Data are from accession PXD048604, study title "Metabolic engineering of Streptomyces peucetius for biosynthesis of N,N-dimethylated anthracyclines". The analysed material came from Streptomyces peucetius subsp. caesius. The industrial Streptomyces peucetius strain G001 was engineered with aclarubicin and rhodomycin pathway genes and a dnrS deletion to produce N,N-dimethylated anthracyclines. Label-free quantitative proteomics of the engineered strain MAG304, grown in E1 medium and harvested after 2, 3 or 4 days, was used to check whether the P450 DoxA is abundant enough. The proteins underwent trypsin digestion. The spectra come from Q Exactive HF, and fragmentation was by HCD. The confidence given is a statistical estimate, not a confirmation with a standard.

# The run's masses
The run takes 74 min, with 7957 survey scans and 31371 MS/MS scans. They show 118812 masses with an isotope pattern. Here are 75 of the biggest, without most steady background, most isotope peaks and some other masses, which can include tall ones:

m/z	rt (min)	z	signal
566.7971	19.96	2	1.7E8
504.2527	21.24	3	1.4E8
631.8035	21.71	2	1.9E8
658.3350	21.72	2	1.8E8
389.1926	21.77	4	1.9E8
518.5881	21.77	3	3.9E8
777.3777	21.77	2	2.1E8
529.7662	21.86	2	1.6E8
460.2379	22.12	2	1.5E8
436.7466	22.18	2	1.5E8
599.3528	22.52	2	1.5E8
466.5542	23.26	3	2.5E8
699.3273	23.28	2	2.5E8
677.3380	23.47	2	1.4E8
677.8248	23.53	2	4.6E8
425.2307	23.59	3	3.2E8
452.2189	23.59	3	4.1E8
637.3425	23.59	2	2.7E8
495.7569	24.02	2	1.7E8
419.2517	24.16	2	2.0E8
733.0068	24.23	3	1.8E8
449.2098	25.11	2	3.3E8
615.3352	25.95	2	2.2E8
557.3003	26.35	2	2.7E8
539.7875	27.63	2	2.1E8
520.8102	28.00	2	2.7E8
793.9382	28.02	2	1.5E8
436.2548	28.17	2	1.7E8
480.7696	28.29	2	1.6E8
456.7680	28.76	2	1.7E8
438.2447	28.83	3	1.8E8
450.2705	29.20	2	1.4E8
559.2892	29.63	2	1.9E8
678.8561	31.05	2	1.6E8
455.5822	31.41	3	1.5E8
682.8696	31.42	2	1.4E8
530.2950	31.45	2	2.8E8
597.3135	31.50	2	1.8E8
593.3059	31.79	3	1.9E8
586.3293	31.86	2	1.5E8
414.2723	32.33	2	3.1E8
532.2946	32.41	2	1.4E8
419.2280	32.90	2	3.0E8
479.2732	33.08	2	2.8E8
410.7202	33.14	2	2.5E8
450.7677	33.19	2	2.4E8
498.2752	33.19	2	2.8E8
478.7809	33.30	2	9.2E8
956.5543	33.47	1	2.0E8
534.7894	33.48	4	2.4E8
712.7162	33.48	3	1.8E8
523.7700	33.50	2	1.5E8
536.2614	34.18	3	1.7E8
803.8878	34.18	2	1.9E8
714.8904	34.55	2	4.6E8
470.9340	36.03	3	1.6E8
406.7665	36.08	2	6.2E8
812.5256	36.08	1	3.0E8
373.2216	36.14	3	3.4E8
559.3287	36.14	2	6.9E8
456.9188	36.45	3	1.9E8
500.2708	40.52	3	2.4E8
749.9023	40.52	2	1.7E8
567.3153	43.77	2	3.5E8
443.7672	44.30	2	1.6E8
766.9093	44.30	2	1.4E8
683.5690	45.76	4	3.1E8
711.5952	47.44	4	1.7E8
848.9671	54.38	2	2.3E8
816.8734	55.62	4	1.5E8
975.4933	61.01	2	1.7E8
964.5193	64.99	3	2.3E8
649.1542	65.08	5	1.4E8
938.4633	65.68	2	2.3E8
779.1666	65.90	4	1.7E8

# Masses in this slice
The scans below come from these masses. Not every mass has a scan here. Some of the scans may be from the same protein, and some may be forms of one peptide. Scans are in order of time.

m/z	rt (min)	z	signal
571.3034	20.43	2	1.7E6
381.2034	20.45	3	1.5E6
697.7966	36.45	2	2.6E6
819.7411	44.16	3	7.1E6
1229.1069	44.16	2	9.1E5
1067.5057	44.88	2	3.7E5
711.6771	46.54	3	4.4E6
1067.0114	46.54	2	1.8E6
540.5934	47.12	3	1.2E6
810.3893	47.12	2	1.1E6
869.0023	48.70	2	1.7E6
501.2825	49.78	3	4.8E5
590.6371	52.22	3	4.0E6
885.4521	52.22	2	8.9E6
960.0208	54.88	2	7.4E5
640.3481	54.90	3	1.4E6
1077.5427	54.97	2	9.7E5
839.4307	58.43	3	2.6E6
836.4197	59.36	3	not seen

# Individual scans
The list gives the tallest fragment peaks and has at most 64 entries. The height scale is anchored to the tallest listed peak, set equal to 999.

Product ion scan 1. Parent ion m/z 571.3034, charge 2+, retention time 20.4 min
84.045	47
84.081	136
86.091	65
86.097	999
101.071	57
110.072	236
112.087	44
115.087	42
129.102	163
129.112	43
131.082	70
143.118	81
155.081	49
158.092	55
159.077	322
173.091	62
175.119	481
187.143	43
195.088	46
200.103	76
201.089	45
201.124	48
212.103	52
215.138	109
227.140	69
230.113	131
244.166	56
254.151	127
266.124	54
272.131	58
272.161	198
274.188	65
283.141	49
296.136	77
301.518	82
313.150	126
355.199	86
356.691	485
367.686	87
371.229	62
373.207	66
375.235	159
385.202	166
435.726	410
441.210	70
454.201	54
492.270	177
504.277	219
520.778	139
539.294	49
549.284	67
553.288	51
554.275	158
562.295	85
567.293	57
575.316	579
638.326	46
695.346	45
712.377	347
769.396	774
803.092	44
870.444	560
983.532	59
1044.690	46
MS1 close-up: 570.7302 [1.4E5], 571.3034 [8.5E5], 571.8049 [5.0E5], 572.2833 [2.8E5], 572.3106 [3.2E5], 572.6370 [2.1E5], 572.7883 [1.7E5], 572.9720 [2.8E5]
Ions assigned: 84.045 imm(E-H2O); 86.097 imm(L/I); 110.072 imm(H); 112.087 imm(R-NH3); 129.112 imm(R); 131.082 a_2; 158.092 y_1-NH3; 159.077 b_2; 173.091 internal AE-CO; 175.119 y_1; 187.143 internal LT-CO; 195.088 internal GH; 201.089 internal AE; 201.124 internal TV; 215.138 internal LT; 244.166 a_3; 254.151 b_3-H2O; 266.124 internal GHA; 272.161 b_3; 274.188 y_2; 296.136 internal TGH; 355.199 b_4-H2O; 356.691 y_6++; 373.207 b_4; 375.235 y_3; 385.202 y_7++; 435.726 y_8++; 492.270 y_9++; 504.277 y_4; 520.778 y_10++; 539.294 a_6; 549.284 b_6-H2O; 562.295 precursor-H2O++; 567.293 b_6; 575.316 y_5; 638.326 b_7; 695.346 y_6-NH3; 712.377 y_6; 769.396 y_7; 870.444 y_8; 983.532 y_9
Rank 1: TGLTGHAETVR
How sure: 0.99
Also possible: nothing close
From: Peptide methionine sulfoxide reductase MsrA (msrA, A0ABY6IAP7)

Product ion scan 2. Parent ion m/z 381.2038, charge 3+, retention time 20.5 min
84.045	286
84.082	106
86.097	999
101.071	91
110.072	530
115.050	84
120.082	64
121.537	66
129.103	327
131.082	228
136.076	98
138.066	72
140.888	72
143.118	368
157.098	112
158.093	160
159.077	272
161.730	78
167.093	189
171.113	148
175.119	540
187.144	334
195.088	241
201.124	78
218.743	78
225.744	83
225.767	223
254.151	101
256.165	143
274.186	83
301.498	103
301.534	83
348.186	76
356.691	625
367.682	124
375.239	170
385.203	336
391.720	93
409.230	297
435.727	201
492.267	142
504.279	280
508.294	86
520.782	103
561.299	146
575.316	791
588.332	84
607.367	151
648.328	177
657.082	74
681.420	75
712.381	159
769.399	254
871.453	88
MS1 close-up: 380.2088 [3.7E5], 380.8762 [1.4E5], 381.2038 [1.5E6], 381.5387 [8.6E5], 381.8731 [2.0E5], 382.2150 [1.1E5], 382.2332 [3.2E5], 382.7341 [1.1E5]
The same neutral mass as scan 1, at another charge and at about the same time. The peaks in common include that scan's y_5, y_6, y_6++, y_7, y_7++, y_8++, y_9++ and y_10++.
Ions assigned: 84.045 imm(E-H2O); 86.097 imm(L/I); 110.072 imm(H); 131.082 a_2; 143.118 internal GL-CO; 158.093 y_1-NH3; 159.077 b_2; 167.093 internal GH-CO; 171.113 internal GL; 175.119 y_1; 195.088 internal GH; 201.124 internal TV; 254.151 b_3-H2O; 274.186 y_2; 356.691 y_6++; 375.239 y_3; 385.203 y_7++; 435.727 y_8++; 492.267 y_9++; 504.279 y_4; 520.782 y_10++; 575.316 y_5; 712.381 y_6; 769.399 y_7
Rank 1: TGLTGHAETVR
How sure: 0.99
Also possible: nothing close
From: Peptide methionine sulfoxide reductase MsrA (msrA, A0ABY6IAP7)

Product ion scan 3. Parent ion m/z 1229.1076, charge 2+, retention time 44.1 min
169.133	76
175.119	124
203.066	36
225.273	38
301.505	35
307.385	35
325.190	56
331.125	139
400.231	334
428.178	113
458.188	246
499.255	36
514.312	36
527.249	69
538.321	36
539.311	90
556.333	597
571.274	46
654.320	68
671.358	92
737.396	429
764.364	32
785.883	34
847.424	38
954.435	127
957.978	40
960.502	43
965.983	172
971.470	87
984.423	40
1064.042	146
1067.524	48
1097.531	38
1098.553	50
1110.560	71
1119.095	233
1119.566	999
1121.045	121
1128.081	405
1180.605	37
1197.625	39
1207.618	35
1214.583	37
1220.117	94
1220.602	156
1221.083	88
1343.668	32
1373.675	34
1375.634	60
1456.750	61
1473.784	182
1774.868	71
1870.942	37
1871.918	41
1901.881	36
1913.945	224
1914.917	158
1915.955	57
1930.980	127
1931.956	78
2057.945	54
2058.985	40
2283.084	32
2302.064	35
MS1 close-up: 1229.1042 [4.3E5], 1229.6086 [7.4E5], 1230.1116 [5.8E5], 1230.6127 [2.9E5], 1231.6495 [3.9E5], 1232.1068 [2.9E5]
Ions assigned: 175.119 y_1; 203.066 b_2; 325.190 internal QPV; 331.125 b_3; 400.231 y_3; 428.178 b_4; 458.188 internal PTSGD; 499.255 a_5; 527.249 b_5; 538.321 y_4-H2O; 539.311 y_4-NH3; 556.333 y_4; 571.274 internal PTSGDI; 654.320 y_5-NH3; 671.358 y_5; 737.396 y_13++; 954.435 y_9-NH3; 965.983 y_18++; 971.470 y_9; 984.423 b_10; 1064.042 y_20++; 1067.524 y_10-NH3; 1097.531 b_11; 1119.566 y_21-NH3++; 1128.081 y_21++; 1180.605 y_11-NH3; 1197.625 y_11; 1220.117 precursor-H2O++; 1220.602 precursor-NH3++; 1343.668 y_12-NH3; 1373.675 b_13; 1456.750 y_13-NH3; 1473.784 y_13; 1901.881 b_19; 1913.945 y_18-NH3; 1930.980 y_18; 2057.945 b_20; 2283.084 b_22
Rank 1: SDQPVPTSGDIYLIGGGEDRPQR
How sure: 0.99
Also possible: nothing close

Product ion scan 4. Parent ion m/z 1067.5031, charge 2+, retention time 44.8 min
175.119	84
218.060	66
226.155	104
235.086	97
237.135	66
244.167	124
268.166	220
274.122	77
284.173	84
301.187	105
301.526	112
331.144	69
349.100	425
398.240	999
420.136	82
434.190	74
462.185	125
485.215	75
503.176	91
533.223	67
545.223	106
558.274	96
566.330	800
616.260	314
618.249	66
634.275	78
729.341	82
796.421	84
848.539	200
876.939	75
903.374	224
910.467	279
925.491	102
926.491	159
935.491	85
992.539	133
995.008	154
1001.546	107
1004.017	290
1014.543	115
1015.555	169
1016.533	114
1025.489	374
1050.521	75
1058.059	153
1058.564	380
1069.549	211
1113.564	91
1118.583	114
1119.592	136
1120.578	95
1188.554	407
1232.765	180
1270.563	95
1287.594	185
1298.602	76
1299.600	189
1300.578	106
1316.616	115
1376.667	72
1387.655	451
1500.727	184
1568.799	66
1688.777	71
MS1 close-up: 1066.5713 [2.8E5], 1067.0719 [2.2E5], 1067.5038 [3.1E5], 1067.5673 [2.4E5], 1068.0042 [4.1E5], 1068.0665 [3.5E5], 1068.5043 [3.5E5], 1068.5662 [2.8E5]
Ions assigned: 218.060 internal C[Carbamidomethyl]G; 226.155 y_2-H2O; 244.167 y_2; 268.166 b_3-H2O; 274.122 internal IC[Carbamidomethyl]; 301.187 y_3; 331.144 internal IC[Carbamidomethyl]G; 349.100 internal C[Carbamidomethyl]GM; 398.240 y_4; 462.185 internal IC[Carbamidomethyl]GM; 485.215 b_5-H2O; 566.330 y_6; 616.260 b_6-H2O; 634.275 b_6; 729.341 b_7-H2O; 796.421 y_8; 910.467 y_9; 1025.489 y_10; 1188.554 y_11; 1298.602 y_12-H2O; 1299.600 y_12-NH3; 1316.616 y_12; 1387.655 y_13; 1500.727 y_14; 1688.777 y_16
Rank 1: ATIC[Carbamidomethyl]GMIAQYN[Deamidated]NTEPAPGPK
How sure: 0.95
Also possible: nothing close

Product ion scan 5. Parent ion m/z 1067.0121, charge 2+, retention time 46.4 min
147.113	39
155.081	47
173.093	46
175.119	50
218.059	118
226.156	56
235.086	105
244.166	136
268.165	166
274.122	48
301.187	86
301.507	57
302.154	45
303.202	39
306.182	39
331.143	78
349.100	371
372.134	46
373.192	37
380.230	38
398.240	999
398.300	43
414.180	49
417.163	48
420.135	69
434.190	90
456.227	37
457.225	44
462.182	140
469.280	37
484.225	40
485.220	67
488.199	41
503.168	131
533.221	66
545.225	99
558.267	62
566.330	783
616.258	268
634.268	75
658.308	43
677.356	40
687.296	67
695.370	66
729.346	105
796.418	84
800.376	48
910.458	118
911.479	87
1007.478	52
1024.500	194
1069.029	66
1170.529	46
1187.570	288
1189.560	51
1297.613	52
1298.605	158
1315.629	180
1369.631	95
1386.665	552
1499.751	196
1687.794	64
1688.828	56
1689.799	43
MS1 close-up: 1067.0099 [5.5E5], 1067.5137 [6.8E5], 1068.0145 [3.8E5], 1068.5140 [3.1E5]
Compared with scan 4, the neutral mass is about 0.98 Da lighter. Shared peaks include that scan's b_6, y_2, y_3, y_4, y_6, y_8 and y_9. Shifted by that mass: scan 4's y_10 to 1024.500, y_11 to 1187.570, y_12 to 1315.629, y_13 to 1386.665, y_14 to 1499.751.
Ions assigned: 147.113 y_1; 155.081 b_2-H2O; 173.093 b_2; 218.059 internal C[Carbamidomethyl]G; 226.156 y_2-H2O; 244.166 y_2; 268.165 b_3-H2O; 274.122 internal IC[Carbamidomethyl]; 301.187 y_3; 302.154 internal GMI; 331.143 internal IC[Carbamidomethyl]G; 349.100 internal C[Carbamidomethyl]GM; 373.192 internal GMIA; 380.230 y_4-H2O; 398.240 y_4; 462.182 internal IC[Carbamidomethyl]GM; 469.280 y_5; 485.220 b_5-H2O; 566.330 y_6; 616.258 b_6-H2O; 634.268 b_6; 677.356 y_7-H2O; 695.370 y_7; 729.346 b_7-H2O; 796.418 y_8; 800.376 b_8-H2O; 910.458 y_9; 1007.478 y_10-NH3; 1024.500 y_10; 1170.529 y_11-NH3; 1187.570 y_11; 1297.613 y_12-H2O; 1298.605 y_12-NH3; 1315.629 y_12; 1369.631 y_13-NH3; 1386.665 y_13; 1499.751 y_14; 1687.794 y_16
Rank 1: ATIC[Carbamidomethyl]GMIAQYNNTEPAPGPK
How sure: 0.99
Also possible: nothing close

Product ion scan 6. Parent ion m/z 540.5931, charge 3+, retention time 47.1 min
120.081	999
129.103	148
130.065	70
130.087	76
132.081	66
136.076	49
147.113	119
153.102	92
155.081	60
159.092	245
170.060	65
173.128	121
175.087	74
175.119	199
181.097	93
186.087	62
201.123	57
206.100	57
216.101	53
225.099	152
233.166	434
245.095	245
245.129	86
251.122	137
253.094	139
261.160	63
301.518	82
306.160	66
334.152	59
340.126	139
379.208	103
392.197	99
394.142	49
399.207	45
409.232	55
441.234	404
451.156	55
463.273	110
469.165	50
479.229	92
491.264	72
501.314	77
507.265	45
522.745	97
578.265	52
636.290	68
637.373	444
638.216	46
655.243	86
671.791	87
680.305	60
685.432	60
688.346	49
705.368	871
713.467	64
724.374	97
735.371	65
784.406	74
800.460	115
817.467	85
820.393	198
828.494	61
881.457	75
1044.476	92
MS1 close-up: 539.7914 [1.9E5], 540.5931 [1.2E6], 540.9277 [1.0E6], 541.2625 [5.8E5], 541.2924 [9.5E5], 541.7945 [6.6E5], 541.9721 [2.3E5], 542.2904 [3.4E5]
Ions assigned: 120.081 imm(F); 159.092 imm(W); 175.119 y_1; 186.087 internal QG; 225.099 internal SH; 233.166 a_2; 253.094 internal HD; 261.160 b_2; 306.160 internal FW-CO; 334.152 internal FW; 340.126 internal SHD; 379.208 y_3; 469.165 internal ESHD; 479.229 y_8++; 507.265 y_4; 522.745 y_9++; 578.265 y_10-H2O++; 671.791 y_11-NH3++; 680.305 y_11++; 688.346 y_6-NH3; 705.368 y_6; 820.393 y_7; 1044.476 y_9
Rank 1: LFWESHDPTQGFR
How sure: 0.99
Also possible: nothing close
From: Peptide methionine sulfoxide reductase MsrA (msrA, A0ABY6IAP7)

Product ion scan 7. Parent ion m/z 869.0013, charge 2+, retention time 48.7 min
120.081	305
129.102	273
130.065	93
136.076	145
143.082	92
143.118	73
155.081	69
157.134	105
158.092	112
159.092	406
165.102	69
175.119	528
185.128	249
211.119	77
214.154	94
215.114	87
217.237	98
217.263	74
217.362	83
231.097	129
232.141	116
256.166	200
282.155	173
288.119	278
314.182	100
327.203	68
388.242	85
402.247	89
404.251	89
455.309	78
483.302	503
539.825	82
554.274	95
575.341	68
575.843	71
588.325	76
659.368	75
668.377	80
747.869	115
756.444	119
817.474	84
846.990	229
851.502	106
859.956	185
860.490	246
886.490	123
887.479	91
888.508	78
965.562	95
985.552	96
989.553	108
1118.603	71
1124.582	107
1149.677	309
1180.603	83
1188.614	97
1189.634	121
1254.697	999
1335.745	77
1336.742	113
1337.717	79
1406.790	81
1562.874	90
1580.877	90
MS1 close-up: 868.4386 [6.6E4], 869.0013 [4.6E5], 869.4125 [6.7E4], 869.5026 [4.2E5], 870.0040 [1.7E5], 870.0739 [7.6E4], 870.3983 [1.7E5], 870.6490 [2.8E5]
Ions assigned: -
Rank 1: unassigned

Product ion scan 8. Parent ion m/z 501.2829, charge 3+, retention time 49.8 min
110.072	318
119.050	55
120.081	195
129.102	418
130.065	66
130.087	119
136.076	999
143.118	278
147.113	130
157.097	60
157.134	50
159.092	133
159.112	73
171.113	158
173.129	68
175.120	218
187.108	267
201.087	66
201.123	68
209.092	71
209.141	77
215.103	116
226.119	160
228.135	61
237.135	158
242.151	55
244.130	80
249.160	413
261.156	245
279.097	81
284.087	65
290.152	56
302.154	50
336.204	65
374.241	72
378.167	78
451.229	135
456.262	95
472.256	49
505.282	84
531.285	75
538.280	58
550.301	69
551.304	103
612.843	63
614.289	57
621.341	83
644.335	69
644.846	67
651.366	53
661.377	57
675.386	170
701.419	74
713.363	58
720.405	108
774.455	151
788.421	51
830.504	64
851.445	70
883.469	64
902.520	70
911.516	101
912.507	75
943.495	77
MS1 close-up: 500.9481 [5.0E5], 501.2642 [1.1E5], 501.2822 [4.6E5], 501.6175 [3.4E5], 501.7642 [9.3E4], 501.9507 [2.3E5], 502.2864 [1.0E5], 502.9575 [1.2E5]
Ions assigned: 110.072 imm(H); 129.102 y_1-H2O; 130.087 y_1-NH3; 136.076 imm(Y); 147.113 y_1; 244.130 y_2-NH3; 249.160 a_2; 261.156 y_2; 302.154 internal AVM; 336.204 internal VVH; 374.241 y_3; 378.167 internal YDV; 451.229 internal DVVH; 456.262 y_8++; 505.282 y_4; 612.843 y_11++; 675.386 y_6; 774.455 y_7; 911.516 y_8
Rank 1: LYDVVHVAVMINK selected as M+1
How sure: 0.99
Also possible: nothing close
From: Phosphopantetheine adenylyltransferase (coaD, A0ABY6II55)

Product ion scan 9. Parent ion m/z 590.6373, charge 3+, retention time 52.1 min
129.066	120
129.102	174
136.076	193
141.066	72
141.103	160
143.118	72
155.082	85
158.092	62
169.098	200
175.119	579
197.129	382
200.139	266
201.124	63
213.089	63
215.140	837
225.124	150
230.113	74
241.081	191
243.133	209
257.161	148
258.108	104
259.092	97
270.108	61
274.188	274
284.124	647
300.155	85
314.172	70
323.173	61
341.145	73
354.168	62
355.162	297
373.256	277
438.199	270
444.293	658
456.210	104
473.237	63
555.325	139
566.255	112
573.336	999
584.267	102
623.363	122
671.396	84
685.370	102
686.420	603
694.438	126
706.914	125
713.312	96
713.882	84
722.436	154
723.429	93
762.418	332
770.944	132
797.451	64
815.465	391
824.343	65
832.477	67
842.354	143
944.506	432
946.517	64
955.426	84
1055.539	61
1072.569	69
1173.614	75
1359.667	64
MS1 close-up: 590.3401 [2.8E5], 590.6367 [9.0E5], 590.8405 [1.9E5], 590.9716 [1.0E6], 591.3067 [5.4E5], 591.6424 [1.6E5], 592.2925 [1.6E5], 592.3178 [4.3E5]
Ions assigned: 141.103 internal PA-CO; 158.092 y_1-NH3; 169.098 internal PA; 175.119 y_1; 215.140 a_2; 225.124 b_2-H2O; 230.113 internal TQ; 241.081 internal EE-H2O; 243.133 b_2; 257.161 y_2-NH3; 258.108 internal QE; 259.092 internal EE; 274.188 y_2; 284.124 internal PAD; 300.155 internal EAV; 314.172 internal IEA; 355.162 internal PADA; 373.256 y_3; 444.293 y_4; 456.210 internal PADAT; 555.325 y_5-H2O; 573.336 y_5; 584.267 internal PADATQ; 686.420 y_6; 797.451 y_7-H2O; 815.465 y_7; 944.506 y_8; 1055.539 y_9-NH3; 1072.569 y_9; 1173.614 y_10; 1359.667 y_12
Rank 1: ELPADATQEEIEAVVR
How sure: 0.99
Also possible: nothing close

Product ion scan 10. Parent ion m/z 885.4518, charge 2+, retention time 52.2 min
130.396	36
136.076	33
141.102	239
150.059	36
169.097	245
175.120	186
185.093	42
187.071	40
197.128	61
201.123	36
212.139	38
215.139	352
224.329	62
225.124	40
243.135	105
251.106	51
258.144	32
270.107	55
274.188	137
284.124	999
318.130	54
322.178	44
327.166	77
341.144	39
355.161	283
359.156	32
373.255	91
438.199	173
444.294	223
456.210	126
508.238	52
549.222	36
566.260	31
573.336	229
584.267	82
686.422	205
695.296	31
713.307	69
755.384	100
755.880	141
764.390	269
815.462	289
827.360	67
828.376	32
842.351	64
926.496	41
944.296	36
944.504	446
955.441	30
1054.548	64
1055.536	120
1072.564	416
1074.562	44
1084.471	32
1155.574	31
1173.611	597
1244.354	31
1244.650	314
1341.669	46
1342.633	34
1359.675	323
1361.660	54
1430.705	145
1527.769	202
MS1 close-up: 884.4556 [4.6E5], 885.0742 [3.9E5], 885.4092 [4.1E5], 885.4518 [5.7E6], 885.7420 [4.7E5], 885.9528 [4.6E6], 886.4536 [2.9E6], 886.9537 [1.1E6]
The same neutral mass as scan 9, at another charge and at about the same time. The peaks in common include that scan's y_4, y_5, y_6, y_7, y_8, y_9, y_10 and y_12.
Ions assigned: 141.102 internal PA-CO; 169.097 internal PA; 175.120 y_1; 187.071 internal AD; 215.139 a_2; 225.124 b_2-H2O; 243.135 b_2; 274.188 y_2; 284.124 internal PAD; 322.178 b_3-H2O; 341.144 internal TQE-H2O; 355.161 internal PADA; 359.156 internal TQE; 373.255 y_3; 444.294 y_4; 456.210 internal PADAT; 508.238 b_5-H2O; 573.336 y_5; 584.267 internal PADATQ; 686.422 y_6; 755.384 y_14-H2O++; 755.880 y_14-NH3++; 764.390 y_14++; 815.462 y_7; 926.496 y_8-H2O; 944.504 y_8; 955.441 b_9; 1054.548 y_9-H2O; 1055.536 y_9-NH3; 1072.564 y_9; 1084.471 b_10; 1173.611 y_10; 1244.650 y_11; 1341.669 y_12-H2O; 1359.675 y_12; 1430.705 y_13; 1527.769 y_14
Rank 1: ELPADATQEEIEAVVR
How sure: 0.99
Also possible: nothing close

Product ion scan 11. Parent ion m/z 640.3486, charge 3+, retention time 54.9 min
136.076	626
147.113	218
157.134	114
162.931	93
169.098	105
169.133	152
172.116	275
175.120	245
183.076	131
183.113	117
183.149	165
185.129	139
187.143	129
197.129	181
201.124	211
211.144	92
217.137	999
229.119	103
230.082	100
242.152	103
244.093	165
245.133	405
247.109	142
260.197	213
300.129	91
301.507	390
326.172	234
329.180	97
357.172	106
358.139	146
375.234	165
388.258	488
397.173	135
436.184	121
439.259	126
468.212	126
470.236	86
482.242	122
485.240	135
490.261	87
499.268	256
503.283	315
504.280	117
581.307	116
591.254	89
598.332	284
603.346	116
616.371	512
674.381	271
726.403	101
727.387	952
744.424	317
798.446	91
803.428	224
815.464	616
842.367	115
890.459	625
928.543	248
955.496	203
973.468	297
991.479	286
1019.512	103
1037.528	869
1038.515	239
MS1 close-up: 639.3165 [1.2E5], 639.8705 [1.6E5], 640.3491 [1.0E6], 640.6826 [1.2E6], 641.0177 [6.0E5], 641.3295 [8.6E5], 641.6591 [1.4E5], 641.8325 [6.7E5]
Ions assigned: 136.076 imm(Y); 147.113 y_1; 157.134 internal LA-CO; 183.113 b_2-NH3; 185.129 internal LA; 201.124 internal VE-CO; 229.119 internal VE; 242.152 internal QL; 244.093 internal DGA; 260.197 y_2; 300.129 internal GNQ; 388.258 y_4; 482.242 b_5-NH3; 499.268 b_5; 503.283 y_5; 581.307 b_6-NH3; 598.332 b_6; 616.371 y_6; 726.403 y_7-H2O; 727.387 b_7; 744.424 y_7; 798.446 y_8-NH3; 815.464 y_8; 928.543 y_9; 973.468 b_9-H2O; 991.479 b_9
Rank 1: KAGNQVEYTLAQLDGALK
How sure: 0.99
Also possible: nothing close

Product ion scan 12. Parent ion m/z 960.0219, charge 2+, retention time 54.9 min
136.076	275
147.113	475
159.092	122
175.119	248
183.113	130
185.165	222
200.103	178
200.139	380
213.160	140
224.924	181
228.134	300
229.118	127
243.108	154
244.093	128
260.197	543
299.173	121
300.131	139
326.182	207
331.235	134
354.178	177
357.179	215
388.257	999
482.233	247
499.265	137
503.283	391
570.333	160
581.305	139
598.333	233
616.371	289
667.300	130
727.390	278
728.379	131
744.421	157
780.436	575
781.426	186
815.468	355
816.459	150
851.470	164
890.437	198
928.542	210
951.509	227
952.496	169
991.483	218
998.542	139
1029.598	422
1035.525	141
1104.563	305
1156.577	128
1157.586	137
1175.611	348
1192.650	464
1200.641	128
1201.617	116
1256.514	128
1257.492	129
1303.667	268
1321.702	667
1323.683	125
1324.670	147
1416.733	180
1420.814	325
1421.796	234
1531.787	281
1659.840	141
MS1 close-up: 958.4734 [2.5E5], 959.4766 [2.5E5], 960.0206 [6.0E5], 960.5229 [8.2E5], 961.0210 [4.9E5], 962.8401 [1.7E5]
Same neutral mass as scan 11, in a different charge state and at about the same time. The peaks in common include scan 11's y_1, y_2, y_4, y_5, y_6, y_7, y_8 and y_9.
Ions assigned: 136.076 imm(Y); 147.113 y_1; 183.113 b_2-NH3; 200.103 internal AQ; 200.139 b_2; 228.134 internal QV; 229.118 internal VE; 243.108 internal NQ; 244.093 internal DGA; 260.197 y_2; 300.131 internal GNQ; 331.235 y_3; 354.178 b_4-NH3; 357.179 internal QVE; 388.257 y_4; 482.233 b_5-NH3; 499.265 b_5; 503.283 y_5; 570.333 a_6; 581.305 b_6-NH3; 598.333 b_6; 616.371 y_6; 727.390 y_7-NH3; 744.421 y_7; 815.468 y_8; 890.437 b_8; 928.542 y_9; 951.509 precursor-NH3++; 991.483 b_9; 1029.598 y_10; 1104.563 b_10; 1157.586 b_11-H2O; 1175.611 b_11; 1192.650 y_11; 1303.667 b_12; 1321.702 y_12; 1416.733 b_13; 1531.787 b_14; 1659.840 b_16
Rank 1: KAGNQVEYTLAQLDGALK
How sure: 0.99
Also possible: nothing close

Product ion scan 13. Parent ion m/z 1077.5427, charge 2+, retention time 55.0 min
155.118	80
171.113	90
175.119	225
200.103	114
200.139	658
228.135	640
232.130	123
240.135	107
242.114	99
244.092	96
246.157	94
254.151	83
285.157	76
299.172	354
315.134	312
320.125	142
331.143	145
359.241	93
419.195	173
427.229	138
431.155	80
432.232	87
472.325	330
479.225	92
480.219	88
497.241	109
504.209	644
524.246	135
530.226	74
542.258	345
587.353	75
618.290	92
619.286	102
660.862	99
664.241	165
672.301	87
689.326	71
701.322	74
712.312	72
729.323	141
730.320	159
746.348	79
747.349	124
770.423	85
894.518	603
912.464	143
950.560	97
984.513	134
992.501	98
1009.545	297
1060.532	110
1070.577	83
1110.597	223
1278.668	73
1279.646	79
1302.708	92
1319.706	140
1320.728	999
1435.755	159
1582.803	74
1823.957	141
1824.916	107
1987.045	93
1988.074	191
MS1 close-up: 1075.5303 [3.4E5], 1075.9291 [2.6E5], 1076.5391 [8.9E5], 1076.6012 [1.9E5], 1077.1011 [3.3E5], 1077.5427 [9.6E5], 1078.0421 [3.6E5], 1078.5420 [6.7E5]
Ions assigned: 171.113 b_2; 175.119 y_1; 242.114 internal PGS; 246.157 y_2; 331.143 b_3; 359.241 y_3; 472.325 y_4; 504.209 internal PGSFD; 587.353 y_5; 660.862 y_12++; 894.518 y_8; 912.464 y_17++; 1009.545 y_9; 1110.597 y_10; 1302.708 y_12-H2O; 1320.728 y_12; 1435.755 y_13
Rank 1: AVC[Carbamidomethyl]PGSFDPITN[Deamidated]GHLDIIAR
How sure: 0.99
Also possible: nothing close
From: Phosphopantetheine adenylyltransferase (coaD, A0ABY6II55)

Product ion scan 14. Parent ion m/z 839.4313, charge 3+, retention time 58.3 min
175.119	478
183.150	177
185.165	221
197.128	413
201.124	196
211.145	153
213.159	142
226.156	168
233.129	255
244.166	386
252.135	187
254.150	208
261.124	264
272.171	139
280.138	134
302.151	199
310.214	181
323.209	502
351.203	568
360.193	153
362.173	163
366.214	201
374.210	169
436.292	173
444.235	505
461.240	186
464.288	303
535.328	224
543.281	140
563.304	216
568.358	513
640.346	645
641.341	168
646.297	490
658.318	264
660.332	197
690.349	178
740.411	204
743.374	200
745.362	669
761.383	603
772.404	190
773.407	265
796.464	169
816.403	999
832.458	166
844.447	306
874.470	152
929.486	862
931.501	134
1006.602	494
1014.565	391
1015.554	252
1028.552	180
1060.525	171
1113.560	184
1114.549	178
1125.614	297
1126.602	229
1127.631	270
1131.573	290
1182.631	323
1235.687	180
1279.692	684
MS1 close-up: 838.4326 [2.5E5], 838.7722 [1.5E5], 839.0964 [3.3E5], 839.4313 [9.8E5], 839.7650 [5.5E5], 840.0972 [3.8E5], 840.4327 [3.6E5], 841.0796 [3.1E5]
Ions assigned: -
Rank 1: no reliable match

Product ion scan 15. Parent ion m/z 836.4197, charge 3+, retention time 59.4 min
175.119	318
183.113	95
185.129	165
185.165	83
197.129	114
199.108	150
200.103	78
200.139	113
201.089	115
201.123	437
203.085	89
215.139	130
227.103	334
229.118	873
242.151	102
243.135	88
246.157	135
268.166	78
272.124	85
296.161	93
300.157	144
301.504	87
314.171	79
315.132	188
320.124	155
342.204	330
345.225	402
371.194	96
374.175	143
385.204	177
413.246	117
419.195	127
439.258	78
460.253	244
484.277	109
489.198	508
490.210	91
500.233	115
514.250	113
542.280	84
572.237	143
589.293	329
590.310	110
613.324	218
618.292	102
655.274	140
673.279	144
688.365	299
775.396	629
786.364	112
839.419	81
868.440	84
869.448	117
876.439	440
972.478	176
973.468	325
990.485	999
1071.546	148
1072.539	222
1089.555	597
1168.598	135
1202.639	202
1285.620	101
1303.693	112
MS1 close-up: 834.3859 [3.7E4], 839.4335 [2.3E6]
Ions assigned: 175.119 y_1; 185.129 internal LA; 197.129 internal TL-H2O; 199.108 internal EP-CO; 201.089 internal AE; 201.123 a_2; 215.139 internal TL; 227.103 internal EP; 229.118 b_2; 243.135 internal EL; 246.157 y_2; 272.124 internal AAE; 296.161 internal ELA-H2O; 314.171 internal ELA; 342.204 b_3; 345.225 y_3; 374.175 internal PEF; 460.253 y_4; 484.277 b_5; 489.198 internal PEFD; 589.293 y_5; 613.324 b_6; 688.365 y_6; 775.396 y_7; 839.419 b_8; 876.439 y_8; 972.478 y_9-H2O; 973.468 y_9-NH3; 990.485 y_9; 1071.546 y_10-H2O; 1072.539 y_10-NH3; 1089.555 y_10; 1202.639 y_11; 1303.693 y_12
Rank 1: VELAAEPEFDTTLVNTSVEDVAR selected as M+2
How sure: 0.99
Also possible: nothing close

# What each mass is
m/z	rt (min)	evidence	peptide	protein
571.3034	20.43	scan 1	TGLTGHAETVR	msrA
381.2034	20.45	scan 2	TGLTGHAETVR	msrA
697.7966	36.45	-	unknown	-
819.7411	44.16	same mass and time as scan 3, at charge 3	SDQPVPTSGDIYLIGGGEDRPQR	-
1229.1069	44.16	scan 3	SDQPVPTSGDIYLIGGGEDRPQR	-
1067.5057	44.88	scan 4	ATIC[Carbamidomethyl]GMIAQYN[Deamidated]NTEPAPGPK	-
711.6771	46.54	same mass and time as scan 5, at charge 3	ATIC[Carbamidomethyl]GMIAQYNNTEPAPGPK	-
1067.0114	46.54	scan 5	ATIC[Carbamidomethyl]GMIAQYNNTEPAPGPK	-
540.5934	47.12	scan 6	LFWESHDPTQGFR	msrA
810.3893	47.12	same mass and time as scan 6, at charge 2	LFWESHDPTQGFR	msrA
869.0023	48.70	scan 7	unknown	-
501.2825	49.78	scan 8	LYDVVHVAVMINK selected as M+1	coaD
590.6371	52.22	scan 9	ELPADATQEEIEAVVR	-
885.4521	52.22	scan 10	ELPADATQEEIEAVVR	-
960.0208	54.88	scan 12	KAGNQVEYTLAQLDGALK	-
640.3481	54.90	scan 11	KAGNQVEYTLAQLDGALK	-
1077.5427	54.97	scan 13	AVC[Carbamidomethyl]PGSFDPITN[Deamidated]GHLDIIAR	coaD
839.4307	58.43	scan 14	unknown	-
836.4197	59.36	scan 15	VELAAEPEFDTTLVNTSVEDVAR selected as M+2	-

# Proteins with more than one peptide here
- Scans 1, 2 and 6: 2 peptides of Peptide methionine sulfoxide reductase MsrA (msrA, A0ABY6IAP7). These scans cover residues 92-102 and 118-130 of its 222 residues.
- Scans 8 and 13: 2 peptides of Phosphopantetheine adenylyltransferase (coaD, A0ABY6II55). These scans cover residues 4-23 and 27-39 of its 160 residues.